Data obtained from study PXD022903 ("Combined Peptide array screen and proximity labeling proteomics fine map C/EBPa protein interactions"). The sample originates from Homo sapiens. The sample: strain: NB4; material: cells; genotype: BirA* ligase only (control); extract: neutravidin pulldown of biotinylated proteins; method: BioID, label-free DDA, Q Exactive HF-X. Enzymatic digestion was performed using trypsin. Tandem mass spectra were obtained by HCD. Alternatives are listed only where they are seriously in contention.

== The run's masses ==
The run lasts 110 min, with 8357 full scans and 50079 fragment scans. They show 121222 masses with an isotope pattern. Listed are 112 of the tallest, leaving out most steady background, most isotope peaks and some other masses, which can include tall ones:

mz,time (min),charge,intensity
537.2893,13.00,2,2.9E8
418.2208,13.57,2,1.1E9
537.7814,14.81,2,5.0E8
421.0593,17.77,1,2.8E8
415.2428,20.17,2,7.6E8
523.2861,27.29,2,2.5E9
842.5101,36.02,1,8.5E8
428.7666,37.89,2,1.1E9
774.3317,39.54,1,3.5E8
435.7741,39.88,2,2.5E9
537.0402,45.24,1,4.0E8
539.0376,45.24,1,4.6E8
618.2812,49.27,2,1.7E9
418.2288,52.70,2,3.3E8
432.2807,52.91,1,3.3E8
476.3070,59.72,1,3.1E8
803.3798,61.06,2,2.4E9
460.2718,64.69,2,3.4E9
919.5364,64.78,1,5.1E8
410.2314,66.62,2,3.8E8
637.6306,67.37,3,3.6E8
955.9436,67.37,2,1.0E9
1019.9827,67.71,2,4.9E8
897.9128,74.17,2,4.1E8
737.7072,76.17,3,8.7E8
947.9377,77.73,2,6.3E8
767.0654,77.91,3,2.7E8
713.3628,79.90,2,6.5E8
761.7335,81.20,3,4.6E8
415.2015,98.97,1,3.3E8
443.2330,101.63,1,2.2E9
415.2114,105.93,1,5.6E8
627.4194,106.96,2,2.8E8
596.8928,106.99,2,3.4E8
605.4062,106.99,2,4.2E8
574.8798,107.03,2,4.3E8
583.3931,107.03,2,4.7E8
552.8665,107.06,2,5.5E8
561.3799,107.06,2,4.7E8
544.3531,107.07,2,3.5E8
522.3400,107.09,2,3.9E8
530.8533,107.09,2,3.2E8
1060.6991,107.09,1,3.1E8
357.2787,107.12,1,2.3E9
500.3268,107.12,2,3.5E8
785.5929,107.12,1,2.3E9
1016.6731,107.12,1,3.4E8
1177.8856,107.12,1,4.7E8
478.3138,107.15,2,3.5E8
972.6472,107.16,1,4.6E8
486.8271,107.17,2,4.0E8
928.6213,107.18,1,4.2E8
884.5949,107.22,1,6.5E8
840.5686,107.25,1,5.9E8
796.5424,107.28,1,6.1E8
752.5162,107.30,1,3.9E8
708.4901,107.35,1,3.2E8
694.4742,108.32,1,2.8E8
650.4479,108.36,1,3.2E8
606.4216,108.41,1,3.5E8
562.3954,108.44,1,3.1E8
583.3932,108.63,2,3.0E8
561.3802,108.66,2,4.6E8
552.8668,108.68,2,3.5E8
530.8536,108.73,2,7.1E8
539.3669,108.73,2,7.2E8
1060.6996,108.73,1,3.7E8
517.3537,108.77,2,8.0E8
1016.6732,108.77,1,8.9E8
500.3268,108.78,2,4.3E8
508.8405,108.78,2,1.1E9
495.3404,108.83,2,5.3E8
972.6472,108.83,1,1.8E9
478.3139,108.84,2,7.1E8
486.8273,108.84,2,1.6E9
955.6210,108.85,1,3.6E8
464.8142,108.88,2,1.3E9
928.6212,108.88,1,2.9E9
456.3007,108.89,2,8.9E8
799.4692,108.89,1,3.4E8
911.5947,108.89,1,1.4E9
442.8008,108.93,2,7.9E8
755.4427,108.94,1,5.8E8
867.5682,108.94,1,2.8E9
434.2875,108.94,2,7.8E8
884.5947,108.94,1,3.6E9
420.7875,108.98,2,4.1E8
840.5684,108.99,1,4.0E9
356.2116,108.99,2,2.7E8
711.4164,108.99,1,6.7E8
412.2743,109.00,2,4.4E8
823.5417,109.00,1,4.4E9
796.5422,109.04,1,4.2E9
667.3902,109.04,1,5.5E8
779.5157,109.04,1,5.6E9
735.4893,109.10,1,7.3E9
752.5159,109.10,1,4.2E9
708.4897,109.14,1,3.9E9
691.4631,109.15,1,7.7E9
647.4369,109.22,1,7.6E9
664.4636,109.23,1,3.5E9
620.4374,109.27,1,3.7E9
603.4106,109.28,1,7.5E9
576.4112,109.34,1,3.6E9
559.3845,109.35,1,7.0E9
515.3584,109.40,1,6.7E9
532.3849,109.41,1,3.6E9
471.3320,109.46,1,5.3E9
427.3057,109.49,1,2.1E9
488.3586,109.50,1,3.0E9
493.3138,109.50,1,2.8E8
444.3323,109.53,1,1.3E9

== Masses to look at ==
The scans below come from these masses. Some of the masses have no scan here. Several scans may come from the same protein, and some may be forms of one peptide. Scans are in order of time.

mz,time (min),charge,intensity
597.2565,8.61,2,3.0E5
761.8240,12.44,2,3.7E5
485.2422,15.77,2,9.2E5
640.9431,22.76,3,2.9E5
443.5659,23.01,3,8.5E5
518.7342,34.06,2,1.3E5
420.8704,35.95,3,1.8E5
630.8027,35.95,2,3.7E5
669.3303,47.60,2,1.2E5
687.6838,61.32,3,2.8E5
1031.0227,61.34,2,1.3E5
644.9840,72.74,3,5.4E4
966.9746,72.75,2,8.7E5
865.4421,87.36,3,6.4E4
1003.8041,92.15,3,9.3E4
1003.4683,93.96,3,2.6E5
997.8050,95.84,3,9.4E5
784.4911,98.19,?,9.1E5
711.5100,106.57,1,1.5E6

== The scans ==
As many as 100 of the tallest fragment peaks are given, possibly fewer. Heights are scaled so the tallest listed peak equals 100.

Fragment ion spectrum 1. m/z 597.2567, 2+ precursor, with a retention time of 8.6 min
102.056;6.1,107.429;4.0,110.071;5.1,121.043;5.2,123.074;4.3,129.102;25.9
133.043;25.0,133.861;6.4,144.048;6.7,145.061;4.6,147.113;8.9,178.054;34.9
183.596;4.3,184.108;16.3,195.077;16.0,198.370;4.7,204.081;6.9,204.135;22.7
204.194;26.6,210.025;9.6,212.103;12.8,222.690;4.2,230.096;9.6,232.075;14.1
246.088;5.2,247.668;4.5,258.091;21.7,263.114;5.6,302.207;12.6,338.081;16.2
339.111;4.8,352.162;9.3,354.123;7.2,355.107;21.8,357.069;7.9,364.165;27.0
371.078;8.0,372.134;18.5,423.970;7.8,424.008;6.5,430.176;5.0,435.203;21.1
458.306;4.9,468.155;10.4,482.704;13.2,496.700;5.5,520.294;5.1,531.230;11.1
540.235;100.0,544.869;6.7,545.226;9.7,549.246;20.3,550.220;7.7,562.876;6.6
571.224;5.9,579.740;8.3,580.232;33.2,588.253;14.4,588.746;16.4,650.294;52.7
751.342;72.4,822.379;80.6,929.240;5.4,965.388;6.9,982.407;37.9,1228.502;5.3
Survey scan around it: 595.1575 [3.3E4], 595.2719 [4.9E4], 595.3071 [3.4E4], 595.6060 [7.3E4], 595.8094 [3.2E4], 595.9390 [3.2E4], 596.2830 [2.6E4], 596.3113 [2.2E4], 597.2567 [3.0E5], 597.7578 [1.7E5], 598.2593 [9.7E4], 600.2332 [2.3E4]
Marked peaks:
540.235: y10²⁺
822.379: y8
751.342: y7
650.294: y6
982.407: y9
364.165: y3
129.102: y1-H2O
133.043: imm. C(cam)
204.135: y2
355.107: b3-NH3
258.091: int PC[Carbamidomethyl]
435.203: y4
549.246: y5
372.134: b3
588.746: precursor-NH3²⁺
184.108: a2
195.077: b2-NH3
588.253: precursor-H2O²⁺
232.075: int C[Carbamidomethyl]A
482.704: y9-H2O²⁺
212.103: b2
531.230: y10-H2O²⁺
230.096: int PC[Carbamidomethyl]-CO
147.113: y1
354.123: b3-H2O
965.388: y9-NH3
204.081: int C[Carbamidomethyl]A-CO
430.176: int PC[Carbamidomethyl]AT
ID: NPC[Carbamidomethyl]ATTNAC[Carbamidomethyl]GK
How sure: high

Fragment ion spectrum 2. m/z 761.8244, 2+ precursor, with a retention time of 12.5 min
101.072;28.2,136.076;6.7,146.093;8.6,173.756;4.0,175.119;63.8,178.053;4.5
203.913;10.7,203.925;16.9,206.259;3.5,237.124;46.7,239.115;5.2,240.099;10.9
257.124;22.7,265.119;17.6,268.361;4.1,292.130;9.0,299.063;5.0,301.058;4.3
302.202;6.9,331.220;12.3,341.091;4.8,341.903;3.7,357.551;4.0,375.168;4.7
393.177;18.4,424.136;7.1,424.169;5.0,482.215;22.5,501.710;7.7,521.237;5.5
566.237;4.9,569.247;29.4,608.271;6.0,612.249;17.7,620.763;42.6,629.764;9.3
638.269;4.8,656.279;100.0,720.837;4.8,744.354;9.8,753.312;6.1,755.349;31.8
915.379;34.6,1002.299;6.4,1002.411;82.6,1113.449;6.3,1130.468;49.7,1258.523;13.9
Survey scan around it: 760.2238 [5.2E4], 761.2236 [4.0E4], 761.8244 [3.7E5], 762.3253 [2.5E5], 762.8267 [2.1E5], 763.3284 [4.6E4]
Marked peaks:
656.279: y5
1002.411: y8
175.119: y1
1130.468: y9
237.124: a2
620.763: y10-H2O²⁺
915.379: y7
755.349: y6
569.247: y4
101.072: imm. Q
257.124: int QQ
482.215: y3
393.177: b3
265.119: b2
1258.523: y10
331.220: y2
629.764: y10²⁺
292.130: int YQ
501.710: y8²⁺
136.076: imm. Y
1113.449: y9-NH3
753.312: precursor-NH3²⁺
608.271: b5
521.237: b4
638.269: y5-H2O
375.168: b3-H2O
ID: TYQQSC[Carbamidomethyl]VSSC[Trioxidation]RR
How sure: fairly high
Source protein: Keratin-associated protein 11-1 (KRTAP11-1, Q8IUC1) (or a close relative), a common contaminant

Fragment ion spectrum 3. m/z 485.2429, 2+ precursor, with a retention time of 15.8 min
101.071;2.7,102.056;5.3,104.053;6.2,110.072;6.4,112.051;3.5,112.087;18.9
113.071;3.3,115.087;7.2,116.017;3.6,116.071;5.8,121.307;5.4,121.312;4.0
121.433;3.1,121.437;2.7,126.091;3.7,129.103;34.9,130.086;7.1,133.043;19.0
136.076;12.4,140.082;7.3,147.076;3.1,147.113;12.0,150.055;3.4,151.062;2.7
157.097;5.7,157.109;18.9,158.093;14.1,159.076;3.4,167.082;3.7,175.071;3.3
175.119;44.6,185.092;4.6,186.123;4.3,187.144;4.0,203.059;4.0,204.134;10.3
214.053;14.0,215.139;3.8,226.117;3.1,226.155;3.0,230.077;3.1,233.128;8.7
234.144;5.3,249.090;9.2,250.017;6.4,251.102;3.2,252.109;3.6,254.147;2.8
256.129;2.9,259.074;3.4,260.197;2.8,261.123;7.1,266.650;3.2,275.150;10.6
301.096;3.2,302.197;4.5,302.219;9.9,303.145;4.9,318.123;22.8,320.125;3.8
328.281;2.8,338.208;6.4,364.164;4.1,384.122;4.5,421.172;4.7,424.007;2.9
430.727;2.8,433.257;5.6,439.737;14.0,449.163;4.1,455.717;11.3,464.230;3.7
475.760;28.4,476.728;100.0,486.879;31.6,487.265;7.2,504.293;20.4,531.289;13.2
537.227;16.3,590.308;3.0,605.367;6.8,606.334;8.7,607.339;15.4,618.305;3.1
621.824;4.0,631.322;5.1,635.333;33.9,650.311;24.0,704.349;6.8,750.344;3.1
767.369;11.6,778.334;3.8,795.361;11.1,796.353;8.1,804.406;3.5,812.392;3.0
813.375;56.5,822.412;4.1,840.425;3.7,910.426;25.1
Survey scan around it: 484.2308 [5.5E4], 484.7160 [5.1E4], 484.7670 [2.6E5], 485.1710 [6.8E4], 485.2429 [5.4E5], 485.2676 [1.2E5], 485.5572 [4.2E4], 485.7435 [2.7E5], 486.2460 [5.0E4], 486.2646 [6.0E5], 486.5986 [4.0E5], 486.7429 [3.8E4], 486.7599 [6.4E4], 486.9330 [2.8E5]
Marked peaks:
476.728: precursor-NH3²⁺
813.375: y6
175.119: y1
635.333: b5
650.311: y5
318.123: y2-NH3
504.293: b4
133.043: imm. C(cam)
112.087: imm. R-NH3
157.109: y1-H2O
537.227: y4
607.339: a5
158.093: y1-NH3
136.076: imm. Y
767.369: a6
795.361: b6
796.353: y6-NH3
487.265: b4-NH3
104.053: imm. M
433.257: b3
303.145: b2-NH3
449.163: y3-NH3
778.334: b6-NH3
618.305: b5-NH3
ID: RYIAMC[Carbamidomethyl]R
How sure: high
Source protein: DNA replication licensing factor MCM7 (MCM7, P33993)

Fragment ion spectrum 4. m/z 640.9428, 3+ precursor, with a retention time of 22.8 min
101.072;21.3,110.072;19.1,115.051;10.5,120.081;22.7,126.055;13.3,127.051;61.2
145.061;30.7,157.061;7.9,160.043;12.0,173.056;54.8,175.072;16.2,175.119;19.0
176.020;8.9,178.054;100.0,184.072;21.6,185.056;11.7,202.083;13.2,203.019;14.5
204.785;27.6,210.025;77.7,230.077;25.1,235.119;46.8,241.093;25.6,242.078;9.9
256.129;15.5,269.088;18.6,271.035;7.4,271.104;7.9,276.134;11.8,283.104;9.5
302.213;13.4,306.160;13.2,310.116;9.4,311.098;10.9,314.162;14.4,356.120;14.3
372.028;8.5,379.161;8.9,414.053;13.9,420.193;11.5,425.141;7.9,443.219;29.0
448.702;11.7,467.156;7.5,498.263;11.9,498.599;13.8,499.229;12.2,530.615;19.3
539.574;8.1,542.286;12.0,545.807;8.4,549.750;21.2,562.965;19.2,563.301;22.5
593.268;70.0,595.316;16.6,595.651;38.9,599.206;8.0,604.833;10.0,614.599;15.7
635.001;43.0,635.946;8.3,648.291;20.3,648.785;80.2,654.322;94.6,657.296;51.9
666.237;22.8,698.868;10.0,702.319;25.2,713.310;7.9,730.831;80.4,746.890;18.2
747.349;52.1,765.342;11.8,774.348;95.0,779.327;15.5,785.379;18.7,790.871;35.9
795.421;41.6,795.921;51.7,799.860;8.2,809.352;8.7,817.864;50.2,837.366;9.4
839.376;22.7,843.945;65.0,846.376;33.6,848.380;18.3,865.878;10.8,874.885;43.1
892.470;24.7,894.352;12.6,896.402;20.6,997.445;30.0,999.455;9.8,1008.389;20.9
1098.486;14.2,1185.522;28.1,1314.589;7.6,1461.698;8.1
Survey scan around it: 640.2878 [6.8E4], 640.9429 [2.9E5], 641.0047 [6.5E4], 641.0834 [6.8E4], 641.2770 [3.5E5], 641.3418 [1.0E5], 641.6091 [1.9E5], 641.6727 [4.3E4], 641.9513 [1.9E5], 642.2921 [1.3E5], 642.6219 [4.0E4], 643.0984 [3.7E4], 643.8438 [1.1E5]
Marked peaks:
774.348: y13²⁺
730.831: y12²⁺
648.785: y11-NH3²⁺
593.268: y10²⁺
173.056: b2
657.296: y11²⁺
817.864: y14²⁺
874.885: y16²⁺
846.376: y15²⁺
145.061: a2
997.445: y8
443.219: y3
1185.522: y10
702.319: y5
230.077: b3
839.376: y6
120.081: imm. F
101.072: imm. Q
549.750: y9²⁺
1008.389: b11-NH3
896.402: y7
648.291: y11-H2O²⁺
110.072: imm. H
175.119: y1
269.088: b4-H2O
175.072: int SS
356.120: b5-H2O
1098.486: y9
202.083: a3
306.160: y2
499.229: y8²⁺
542.286: y4
276.134: int FQ
765.342: y13-H2O²⁺
448.702: y7²⁺
420.193: y6²⁺
865.878: y16-H2O²⁺
115.051: int GG
837.366: y15-H2O²⁺
379.161: int GSSF
809.352: y14-NH3²⁺
157.061: int SS-H2O
ID: GDGGSSFQSTTGHC[Carbamidomethyl]VHMR
How sure: high
Source protein: Heterogeneous nuclear ribonucleoprotein H2 (HNRNPH2, P55795)

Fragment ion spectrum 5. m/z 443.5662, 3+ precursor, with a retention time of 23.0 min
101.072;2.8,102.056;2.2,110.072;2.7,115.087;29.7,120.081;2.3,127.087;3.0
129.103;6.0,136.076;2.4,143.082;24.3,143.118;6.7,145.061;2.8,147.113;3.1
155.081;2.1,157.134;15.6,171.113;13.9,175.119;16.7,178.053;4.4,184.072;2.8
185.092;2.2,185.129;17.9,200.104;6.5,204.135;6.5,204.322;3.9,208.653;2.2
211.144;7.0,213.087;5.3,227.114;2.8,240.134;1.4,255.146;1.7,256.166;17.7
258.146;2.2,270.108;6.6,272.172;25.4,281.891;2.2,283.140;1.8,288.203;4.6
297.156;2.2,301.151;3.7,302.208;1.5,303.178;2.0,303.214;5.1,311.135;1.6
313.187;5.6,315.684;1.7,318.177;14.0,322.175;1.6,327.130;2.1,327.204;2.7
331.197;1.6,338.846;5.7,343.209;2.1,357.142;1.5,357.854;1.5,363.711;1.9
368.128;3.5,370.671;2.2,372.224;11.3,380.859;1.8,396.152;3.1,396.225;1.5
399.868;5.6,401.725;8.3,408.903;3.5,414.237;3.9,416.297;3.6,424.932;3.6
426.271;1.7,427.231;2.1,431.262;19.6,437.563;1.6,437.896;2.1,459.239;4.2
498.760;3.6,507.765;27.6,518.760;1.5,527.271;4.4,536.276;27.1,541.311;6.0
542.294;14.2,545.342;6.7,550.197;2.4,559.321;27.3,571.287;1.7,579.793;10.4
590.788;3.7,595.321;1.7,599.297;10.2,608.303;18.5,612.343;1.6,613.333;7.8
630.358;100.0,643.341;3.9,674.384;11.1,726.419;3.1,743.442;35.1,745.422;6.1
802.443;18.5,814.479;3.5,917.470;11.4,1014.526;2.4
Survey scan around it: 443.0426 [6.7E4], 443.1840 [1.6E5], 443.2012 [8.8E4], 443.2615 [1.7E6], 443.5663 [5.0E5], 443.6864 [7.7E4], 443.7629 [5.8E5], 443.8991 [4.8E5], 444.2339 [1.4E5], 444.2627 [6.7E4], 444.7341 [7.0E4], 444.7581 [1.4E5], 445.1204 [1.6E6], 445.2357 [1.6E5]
Marked peaks:
507.765: y9²⁺
536.276: y10²⁺
608.303: y12²⁺
802.443: y7
175.119: y1
171.113: b2
917.470: y8
674.384: y5
579.793: y11²⁺
599.297: y12-H2O²⁺
401.725: y7²⁺
143.118: a2
545.342: y4
270.108: int GPD
745.422: y6
303.214: y2
527.271: y10-H2O²⁺
459.239: y8²⁺
498.760: y9-H2O²⁺
416.297: y3
1014.526: y9
208.653: y3²⁺
258.146: b3
297.156: b4-H2O
102.056: imm. E
437.896: precursor-H2O³⁺ 13C
327.130: int GPDG
437.563: precursor-H2O³⁺
357.142: int SGPD
357.854: y10³⁺
240.134: b3-H2O
ID: LGSGPDGAEEIKR
How sure: high
Source protein: Ribosomal protein S6 kinase alpha-1 (RPS6KA1, Q15418)
Probable second peptide in the scan: AAIAQLNGK (2+), giving b2 143.082, y1 147.113, y2 204.135, b3 256.166, y3 318.177, b4 327.204, y4 431.262, y5 559.321, y6 630.358, y7 743.442, y8 814.479

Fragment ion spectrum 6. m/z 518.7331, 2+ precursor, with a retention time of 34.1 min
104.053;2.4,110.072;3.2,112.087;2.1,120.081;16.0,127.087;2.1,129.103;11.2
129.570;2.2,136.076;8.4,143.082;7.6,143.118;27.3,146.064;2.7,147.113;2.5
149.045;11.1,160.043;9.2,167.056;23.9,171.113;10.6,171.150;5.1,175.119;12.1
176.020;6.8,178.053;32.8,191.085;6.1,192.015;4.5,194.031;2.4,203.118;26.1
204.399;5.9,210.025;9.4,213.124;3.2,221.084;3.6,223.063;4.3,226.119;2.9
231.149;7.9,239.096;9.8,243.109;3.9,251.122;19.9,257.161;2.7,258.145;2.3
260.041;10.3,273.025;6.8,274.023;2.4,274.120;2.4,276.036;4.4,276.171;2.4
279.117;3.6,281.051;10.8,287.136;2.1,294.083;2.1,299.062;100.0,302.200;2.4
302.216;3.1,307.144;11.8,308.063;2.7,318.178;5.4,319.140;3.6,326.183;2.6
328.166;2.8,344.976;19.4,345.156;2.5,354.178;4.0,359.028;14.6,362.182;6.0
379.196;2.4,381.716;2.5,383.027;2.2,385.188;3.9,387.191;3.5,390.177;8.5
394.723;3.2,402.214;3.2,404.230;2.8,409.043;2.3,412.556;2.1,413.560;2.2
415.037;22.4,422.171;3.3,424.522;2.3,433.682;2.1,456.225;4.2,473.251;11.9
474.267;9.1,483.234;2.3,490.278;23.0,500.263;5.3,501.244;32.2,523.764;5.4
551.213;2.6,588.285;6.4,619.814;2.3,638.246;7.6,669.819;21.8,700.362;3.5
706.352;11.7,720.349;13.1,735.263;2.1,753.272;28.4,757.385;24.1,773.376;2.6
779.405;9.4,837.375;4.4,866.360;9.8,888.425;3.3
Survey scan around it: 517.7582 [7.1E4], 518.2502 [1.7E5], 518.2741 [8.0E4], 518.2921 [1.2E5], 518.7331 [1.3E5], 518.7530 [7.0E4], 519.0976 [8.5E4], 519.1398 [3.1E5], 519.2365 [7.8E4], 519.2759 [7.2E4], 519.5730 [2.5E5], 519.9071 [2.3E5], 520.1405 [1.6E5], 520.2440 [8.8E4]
Marked peaks:
753.272: y6
143.118: a2
307.144: y2
129.103: y1-H2O
171.113: b2
866.360: y7
638.246: y5
422.171: y3
551.213: y4
147.113: y1
735.263: y6-H2O
433.682: y7²⁺
ID: GLLDSEDC[Carbamidomethyl]K
How sure: fairly high

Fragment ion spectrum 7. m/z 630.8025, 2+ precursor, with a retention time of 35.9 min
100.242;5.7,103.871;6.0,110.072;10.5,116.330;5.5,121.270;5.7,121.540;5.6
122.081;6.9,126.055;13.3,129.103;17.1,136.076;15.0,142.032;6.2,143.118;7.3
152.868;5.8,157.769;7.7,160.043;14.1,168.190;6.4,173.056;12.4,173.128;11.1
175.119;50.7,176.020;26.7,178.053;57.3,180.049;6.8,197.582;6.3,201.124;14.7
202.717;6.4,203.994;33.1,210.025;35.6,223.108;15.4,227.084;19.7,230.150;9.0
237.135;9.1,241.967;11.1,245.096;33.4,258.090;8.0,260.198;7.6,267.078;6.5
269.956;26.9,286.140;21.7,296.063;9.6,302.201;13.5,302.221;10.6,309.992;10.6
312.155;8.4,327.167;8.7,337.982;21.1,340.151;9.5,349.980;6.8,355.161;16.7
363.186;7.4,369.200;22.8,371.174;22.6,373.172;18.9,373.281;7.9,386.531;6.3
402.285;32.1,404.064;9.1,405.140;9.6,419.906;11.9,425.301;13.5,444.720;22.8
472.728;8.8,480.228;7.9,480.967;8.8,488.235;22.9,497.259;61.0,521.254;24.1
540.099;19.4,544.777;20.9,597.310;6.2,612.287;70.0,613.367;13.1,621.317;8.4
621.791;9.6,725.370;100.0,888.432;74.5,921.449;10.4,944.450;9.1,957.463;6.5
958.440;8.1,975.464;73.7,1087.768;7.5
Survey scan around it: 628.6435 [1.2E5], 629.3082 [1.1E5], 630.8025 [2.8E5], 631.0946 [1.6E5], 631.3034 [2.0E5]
Marked peaks:
725.370: y6
888.432: y7
975.464: y8
612.287: y5
497.259: y4
175.119: y1
488.235: y8²⁺
369.200: y3
444.720: y7²⁺
286.140: b3
544.777: y9²⁺
373.172: b4
355.161: b4-H2O
136.076: imm. Y
201.124: int LS
173.056: b2
173.128: int LS-CO
110.072: imm. H
621.791: precursor-H2O²⁺
958.440: y8-NH3
480.228: y4-NH3
363.186: y6²⁺
957.463: y8-H2O
ID: GDLSYLDQGHR
How sure: high
Source protein: Rho GTPase-activating protein 35 (ARHGAP35, Q9NRY4)

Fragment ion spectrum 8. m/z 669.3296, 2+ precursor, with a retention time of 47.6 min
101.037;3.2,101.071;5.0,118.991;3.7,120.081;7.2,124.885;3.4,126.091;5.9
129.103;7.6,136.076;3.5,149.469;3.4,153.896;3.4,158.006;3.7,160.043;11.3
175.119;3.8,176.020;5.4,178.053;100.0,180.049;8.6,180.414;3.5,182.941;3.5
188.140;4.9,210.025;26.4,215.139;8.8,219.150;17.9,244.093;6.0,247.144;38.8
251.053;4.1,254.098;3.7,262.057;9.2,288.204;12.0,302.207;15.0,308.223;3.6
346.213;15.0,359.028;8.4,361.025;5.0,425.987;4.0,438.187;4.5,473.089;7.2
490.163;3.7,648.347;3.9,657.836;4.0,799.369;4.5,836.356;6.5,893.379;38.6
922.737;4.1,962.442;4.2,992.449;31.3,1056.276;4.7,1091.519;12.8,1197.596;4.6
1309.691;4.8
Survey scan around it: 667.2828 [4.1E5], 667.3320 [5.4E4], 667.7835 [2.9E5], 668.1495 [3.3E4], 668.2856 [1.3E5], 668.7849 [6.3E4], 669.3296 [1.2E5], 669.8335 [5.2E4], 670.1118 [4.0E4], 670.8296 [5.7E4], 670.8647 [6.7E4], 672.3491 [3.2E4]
Marked peaks:
247.144: b2
893.379: y8
992.449: y9
219.150: a2
346.213: b3
1091.519: y10
120.081: imm. F
836.356: y7
438.187: y8-H2O²⁺
175.119: y1
ID: VFVVGTEAEAC[Carbamidomethyl]R
How sure: fairly high
Source protein: Splicing factor, arginine/serine-rich 19 (SCAF1, Q9H7N4)

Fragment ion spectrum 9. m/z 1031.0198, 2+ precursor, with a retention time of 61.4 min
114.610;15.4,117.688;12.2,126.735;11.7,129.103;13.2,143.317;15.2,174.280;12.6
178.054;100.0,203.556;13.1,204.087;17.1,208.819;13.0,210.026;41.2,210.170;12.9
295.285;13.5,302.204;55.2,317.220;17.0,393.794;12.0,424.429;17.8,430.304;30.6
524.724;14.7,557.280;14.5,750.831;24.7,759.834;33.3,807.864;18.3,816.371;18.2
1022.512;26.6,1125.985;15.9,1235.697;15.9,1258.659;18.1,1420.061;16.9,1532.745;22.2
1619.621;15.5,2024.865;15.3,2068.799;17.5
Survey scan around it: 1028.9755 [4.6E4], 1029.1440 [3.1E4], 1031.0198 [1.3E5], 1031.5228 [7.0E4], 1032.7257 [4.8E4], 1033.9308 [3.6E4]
Marked peaks:
759.834: b13²⁺
430.304: y4
1022.512: precursor-NH3²⁺
750.831: b13-H2O²⁺
1532.745: y13
807.864: b14-NH3²⁺
816.371: b14²⁺
1258.659: y11
317.220: y3
129.103: y1-H2O
ID: KGTEIC[Carbamidomethyl]NYSYSNTILAVK
How sure: fairly high
Source protein: WD repeat domain phosphoinositide-interacting protein 2 (WIPI2, Q9Y4P8)

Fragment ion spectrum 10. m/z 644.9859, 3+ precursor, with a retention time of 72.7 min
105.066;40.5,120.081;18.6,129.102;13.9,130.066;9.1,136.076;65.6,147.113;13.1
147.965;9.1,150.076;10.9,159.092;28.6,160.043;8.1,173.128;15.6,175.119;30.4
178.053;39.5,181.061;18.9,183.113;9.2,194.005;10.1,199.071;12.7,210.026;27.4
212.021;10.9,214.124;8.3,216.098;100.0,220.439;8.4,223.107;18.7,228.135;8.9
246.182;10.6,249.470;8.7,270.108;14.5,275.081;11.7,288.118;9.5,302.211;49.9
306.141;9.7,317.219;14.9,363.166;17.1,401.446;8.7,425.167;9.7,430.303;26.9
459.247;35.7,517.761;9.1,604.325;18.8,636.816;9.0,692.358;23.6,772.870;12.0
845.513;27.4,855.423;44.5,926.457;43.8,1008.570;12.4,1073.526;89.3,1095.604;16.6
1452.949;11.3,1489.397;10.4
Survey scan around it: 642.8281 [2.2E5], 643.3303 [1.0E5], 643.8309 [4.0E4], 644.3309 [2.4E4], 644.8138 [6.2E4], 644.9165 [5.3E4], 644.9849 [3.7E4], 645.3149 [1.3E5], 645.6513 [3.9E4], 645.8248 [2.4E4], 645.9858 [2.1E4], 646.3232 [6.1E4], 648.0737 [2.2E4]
Marked peaks:
136.076: imm. Y
845.513: y8
430.303: y4
1095.604: y10
317.219: y3
270.108: b3-H2O
129.102: y1-H2O
147.113: y1
1008.570: y9
246.182: y2
288.118: b3
ID: GTEIC[Carbamidomethyl]NYSYSNTILAVK
How sure: high
Source protein: WD repeat domain phosphoinositide-interacting protein 2 (WIPI2, Q9Y4P8)

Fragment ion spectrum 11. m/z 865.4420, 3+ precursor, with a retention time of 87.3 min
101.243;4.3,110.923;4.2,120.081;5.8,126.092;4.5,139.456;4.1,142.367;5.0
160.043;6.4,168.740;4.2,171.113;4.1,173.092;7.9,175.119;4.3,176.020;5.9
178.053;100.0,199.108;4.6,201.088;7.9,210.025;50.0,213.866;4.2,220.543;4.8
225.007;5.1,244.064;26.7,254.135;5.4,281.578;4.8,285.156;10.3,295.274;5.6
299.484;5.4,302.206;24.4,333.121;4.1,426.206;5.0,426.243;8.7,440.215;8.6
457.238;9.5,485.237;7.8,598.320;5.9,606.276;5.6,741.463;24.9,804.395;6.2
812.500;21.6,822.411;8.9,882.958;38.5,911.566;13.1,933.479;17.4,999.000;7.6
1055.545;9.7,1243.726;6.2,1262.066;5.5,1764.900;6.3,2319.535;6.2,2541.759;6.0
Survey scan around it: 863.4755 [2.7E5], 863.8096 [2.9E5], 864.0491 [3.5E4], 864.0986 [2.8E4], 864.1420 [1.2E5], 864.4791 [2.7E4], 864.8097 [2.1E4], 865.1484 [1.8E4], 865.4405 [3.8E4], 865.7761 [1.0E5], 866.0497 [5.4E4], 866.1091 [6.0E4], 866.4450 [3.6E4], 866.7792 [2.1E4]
Marked peaks:
882.958: y15²⁺
741.463: y6
812.500: y7
933.479: y16²⁺
911.566: y8
285.156: int NGL
1055.545: y18²⁺
457.238: a5
201.088: b2
173.092: a2
485.237: b5
999.000: y17²⁺
1764.900: y15
1243.726: y11
598.320: b6
120.081: imm. F
175.119: y1
ID: AENGLLMTPC[Carbamidomethyl]YTANFVAPEVLKR
How sure: fairly high
Source protein: Ribosomal protein S6 kinase alpha-1 (RPS6KA1, Q15418) (or a close relative)

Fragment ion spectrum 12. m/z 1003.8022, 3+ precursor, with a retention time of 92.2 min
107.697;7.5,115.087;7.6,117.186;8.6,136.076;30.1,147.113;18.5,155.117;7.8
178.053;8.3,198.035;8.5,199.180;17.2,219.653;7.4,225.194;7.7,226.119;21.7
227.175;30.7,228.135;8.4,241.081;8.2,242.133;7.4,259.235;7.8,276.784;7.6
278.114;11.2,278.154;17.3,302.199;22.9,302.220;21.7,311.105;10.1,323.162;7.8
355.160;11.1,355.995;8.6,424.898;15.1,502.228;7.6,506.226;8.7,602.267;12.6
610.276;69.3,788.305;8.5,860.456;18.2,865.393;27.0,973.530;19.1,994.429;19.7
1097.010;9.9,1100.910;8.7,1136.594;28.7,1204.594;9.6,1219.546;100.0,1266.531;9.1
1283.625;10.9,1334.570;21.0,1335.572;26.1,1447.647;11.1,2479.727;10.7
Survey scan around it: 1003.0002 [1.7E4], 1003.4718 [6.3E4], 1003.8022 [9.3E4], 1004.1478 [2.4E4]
Marked peaks:
1219.546: y11
610.276: y11²⁺
227.175: b2
136.076: imm. Y
1136.594: b11
865.393: y8
1335.572: y12 13C
226.119: int PQ
1334.570: y12
994.429: y9
973.530: b10
147.113: y1
860.456: b9
278.154: y2
199.180: a2
278.114: int YN
1447.647: y13
355.160: int PQE
1283.625: b12
311.105: int YM[Oxidation]
506.226: int YNLD
228.135: int NL
ID: LLVGAADGYLYM[Oxidation]YNLDPQEGGEC[Carbamidomethyl]ALMK picked at isotope +2
How sure: medium
Competing matches: LLVGAADGYLYM[Oxidation]YN[Deamidated]LDPQEGGEC[Carbamidomethyl]ALMK picked at isotope +1 [very low]
The extra dalton could be deamidation or an isotope peak.
Source protein: WD repeat domain phosphoinositide-interacting protein 2 (WIPI2, Q9Y4P8)

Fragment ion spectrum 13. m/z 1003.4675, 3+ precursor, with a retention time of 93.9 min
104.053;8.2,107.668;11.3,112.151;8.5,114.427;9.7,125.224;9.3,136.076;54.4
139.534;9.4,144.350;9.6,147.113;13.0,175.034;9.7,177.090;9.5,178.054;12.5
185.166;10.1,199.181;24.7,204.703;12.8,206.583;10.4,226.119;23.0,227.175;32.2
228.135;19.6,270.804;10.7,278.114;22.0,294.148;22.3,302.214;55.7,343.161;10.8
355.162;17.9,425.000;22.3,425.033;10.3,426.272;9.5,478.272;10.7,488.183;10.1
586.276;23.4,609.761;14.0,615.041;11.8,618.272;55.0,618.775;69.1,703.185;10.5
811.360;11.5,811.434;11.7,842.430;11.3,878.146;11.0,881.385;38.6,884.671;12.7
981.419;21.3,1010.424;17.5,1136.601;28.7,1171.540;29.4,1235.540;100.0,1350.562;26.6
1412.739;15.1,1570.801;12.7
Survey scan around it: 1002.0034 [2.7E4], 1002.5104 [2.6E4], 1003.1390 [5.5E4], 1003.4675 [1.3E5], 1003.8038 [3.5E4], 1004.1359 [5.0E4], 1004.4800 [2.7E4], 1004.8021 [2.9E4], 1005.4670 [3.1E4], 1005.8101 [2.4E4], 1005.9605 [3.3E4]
Marked peaks:
1235.540: y11
618.775: y11²⁺ 13C
618.272: y11²⁺
136.076: imm. Y
881.385: y8
227.175: b2
1171.540: y11-CH4SO
1136.601: b11
1350.562: y12
199.181: a2
586.276: y11-CH4SO²⁺
226.119: int PQ
294.148: y2
278.114: int YN
228.135: int NL
355.162: int PQE
1010.424: y9
609.761: y11-NH3²⁺
147.113: y1
343.161: int NLD
478.272: y4
104.053: imm. M
ID: LLVGAADGYLYMYNLDPQEGGEC[Carbamidomethyl]ALM[Oxidation]K picked at isotope +1
How sure: medium
Competing matches: LLVGAADGYLYMYN[Deamidated]LDPQEGGEC[Carbamidomethyl]ALM[Oxidation]K [very low]
The extra dalton could be deamidation or an isotope peak.
Source protein: WD repeat domain phosphoinositide-interacting protein 2 (WIPI2, Q9Y4P8)

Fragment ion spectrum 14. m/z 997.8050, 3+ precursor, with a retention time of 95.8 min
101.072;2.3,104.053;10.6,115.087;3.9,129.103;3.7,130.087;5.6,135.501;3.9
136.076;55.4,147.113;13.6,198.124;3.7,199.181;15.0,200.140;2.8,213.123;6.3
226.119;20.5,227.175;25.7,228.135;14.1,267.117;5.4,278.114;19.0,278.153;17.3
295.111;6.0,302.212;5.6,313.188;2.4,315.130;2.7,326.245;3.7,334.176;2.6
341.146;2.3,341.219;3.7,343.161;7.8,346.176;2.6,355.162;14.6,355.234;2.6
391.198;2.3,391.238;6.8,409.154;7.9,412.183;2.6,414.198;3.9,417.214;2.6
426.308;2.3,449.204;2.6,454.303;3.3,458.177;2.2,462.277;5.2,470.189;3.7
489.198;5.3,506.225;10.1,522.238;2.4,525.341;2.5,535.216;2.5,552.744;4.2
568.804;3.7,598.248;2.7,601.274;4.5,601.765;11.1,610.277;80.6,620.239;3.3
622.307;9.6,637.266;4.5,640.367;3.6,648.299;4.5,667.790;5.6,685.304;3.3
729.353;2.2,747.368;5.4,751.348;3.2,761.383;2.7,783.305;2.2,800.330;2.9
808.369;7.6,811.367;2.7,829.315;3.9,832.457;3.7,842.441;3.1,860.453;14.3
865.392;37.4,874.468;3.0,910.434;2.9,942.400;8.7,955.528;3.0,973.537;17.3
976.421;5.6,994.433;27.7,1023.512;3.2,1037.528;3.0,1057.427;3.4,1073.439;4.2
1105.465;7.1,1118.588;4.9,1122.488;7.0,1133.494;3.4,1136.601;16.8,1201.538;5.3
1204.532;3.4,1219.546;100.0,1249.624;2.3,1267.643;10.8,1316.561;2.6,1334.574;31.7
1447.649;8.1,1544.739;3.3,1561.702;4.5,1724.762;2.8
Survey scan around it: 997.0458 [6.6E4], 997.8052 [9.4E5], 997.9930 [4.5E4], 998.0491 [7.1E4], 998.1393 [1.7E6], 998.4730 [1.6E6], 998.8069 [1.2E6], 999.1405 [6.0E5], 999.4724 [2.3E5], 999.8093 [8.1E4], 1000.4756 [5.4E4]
Marked peaks:
1219.546: y11
610.277: y11²⁺
136.076: imm. Y
865.392: y8
1334.574: y12
994.433: y9
227.175: b2
226.119: int PQ
278.114: int YN
973.537: b10
278.153: y2
1136.601: b11
199.181: a2
355.162: int PQE
860.453: b9
228.135: int NL
147.113: y1
601.765: y11-NH3²⁺
1267.643: b12
104.053: imm. M
506.225: int YNLD
622.307: y5
1447.649: y13
409.154: int MYN
343.161: int NLD
808.369: y7
1105.465: y10-NH3
1122.488: y10
391.238: y3
295.111: int YM
976.421: y9-H2O
130.087: y1-NH3
667.790: y12²⁺
267.117: int YM-CO
1201.538: y11-H2O
462.277: y4
1118.588: b11-H2O
601.274: y11-H2O²⁺
1561.702: y14
552.744: y10-H2O²⁺
470.189: int DPQE
832.457: a9
198.124: int PQ-CO
326.245: b3
129.103: y1-H2O
341.219: int LVGA
640.367: b7
1544.739: b14
454.303: b5
751.348: y6
842.441: b9-H2O
955.528: b10-H2O
1724.762: y15
200.140: int NL-CO
315.130: int QEG
598.248: int PQEGGE
334.176: int GYL
1316.561: y12-H2O
412.183: int PQEG
449.204: int DGYL
525.341: b6
522.238: int MYNL
1249.624: b12-H2O
341.146: int DPQ
101.072: imm. Q
426.308: a5
391.198: int YNL
458.177: int YMY
ID: LLVGAADGYLYMYNLDPQEGGEC[Carbamidomethyl]ALMK
How sure: high
Source protein: WD repeat domain phosphoinositide-interacting protein 2 (WIPI2, Q9Y4P8)

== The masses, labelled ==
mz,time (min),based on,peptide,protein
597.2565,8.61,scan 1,NPC[Carbamidomethyl]ATTNAC[Carbamidomethyl]GK,-
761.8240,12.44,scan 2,TYQQSC[Carbamidomethyl]VSSC[Trioxidation]RR,"KRTAP11-1 (or a close relative), a contaminant"
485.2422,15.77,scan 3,RYIAMC[Carbamidomethyl]R,MCM7
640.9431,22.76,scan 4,GDGGSSFQSTTGHC[Carbamidomethyl]VHMR,HNRNPH2
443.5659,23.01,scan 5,LGSGPDGAEEIKR,RPS6KA1
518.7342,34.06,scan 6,GLLDSEDC[Carbamidomethyl]K,-
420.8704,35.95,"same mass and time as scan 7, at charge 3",GDLSYLDQGHR,ARHGAP35
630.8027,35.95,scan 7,GDLSYLDQGHR,ARHGAP35
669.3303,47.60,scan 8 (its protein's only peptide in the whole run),VFVVGTEAEAC[Carbamidomethyl]R,SCAF1 (rests on one peptide)
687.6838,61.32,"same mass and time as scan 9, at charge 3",KGTEIC[Carbamidomethyl]NYSYSNTILAVK,WIPI2
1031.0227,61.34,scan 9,KGTEIC[Carbamidomethyl]NYSYSNTILAVK,WIPI2
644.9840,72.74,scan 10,GTEIC[Carbamidomethyl]NYSYSNTILAVK,WIPI2
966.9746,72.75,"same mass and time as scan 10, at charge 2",GTEIC[Carbamidomethyl]NYSYSNTILAVK,WIPI2
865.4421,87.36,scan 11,AENGLLMTPC[Carbamidomethyl]YTANFVAPEVLKR,RPS6KA1 (or a close relative)
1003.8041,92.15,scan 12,LLVGAADGYLYM[Oxidation]YNLDPQEGGEC[Carbamidomethyl]ALMK picked at isotope +2 (uncertain),WIPI2
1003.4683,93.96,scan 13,LLVGAADGYLYMYNLDPQEGGEC[Carbamidomethyl]ALM[Oxidation]K picked at isotope +1 (uncertain),WIPI2
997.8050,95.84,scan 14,LLVGAADGYLYMYNLDPQEGGEC[Carbamidomethyl]ALMK,WIPI2
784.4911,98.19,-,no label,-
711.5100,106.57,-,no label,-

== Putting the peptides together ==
- Scans 5 and 11: 2 peptides of Ribosomal protein S6 kinase alpha-1 (RPS6KA1, Q15418). These scans cover residues 305-317 and 566-588 of its 735 residues. 1 of the peptides could also come from a close relative.
- Scans 9, 10, 12, 13 and 14: 3 peptides of WD repeat domain phosphoinositide-interacting protein 2 (WIPI2, Q9Y4P8). These scans cover residues 106-123 and 345-371 of its 454 residues.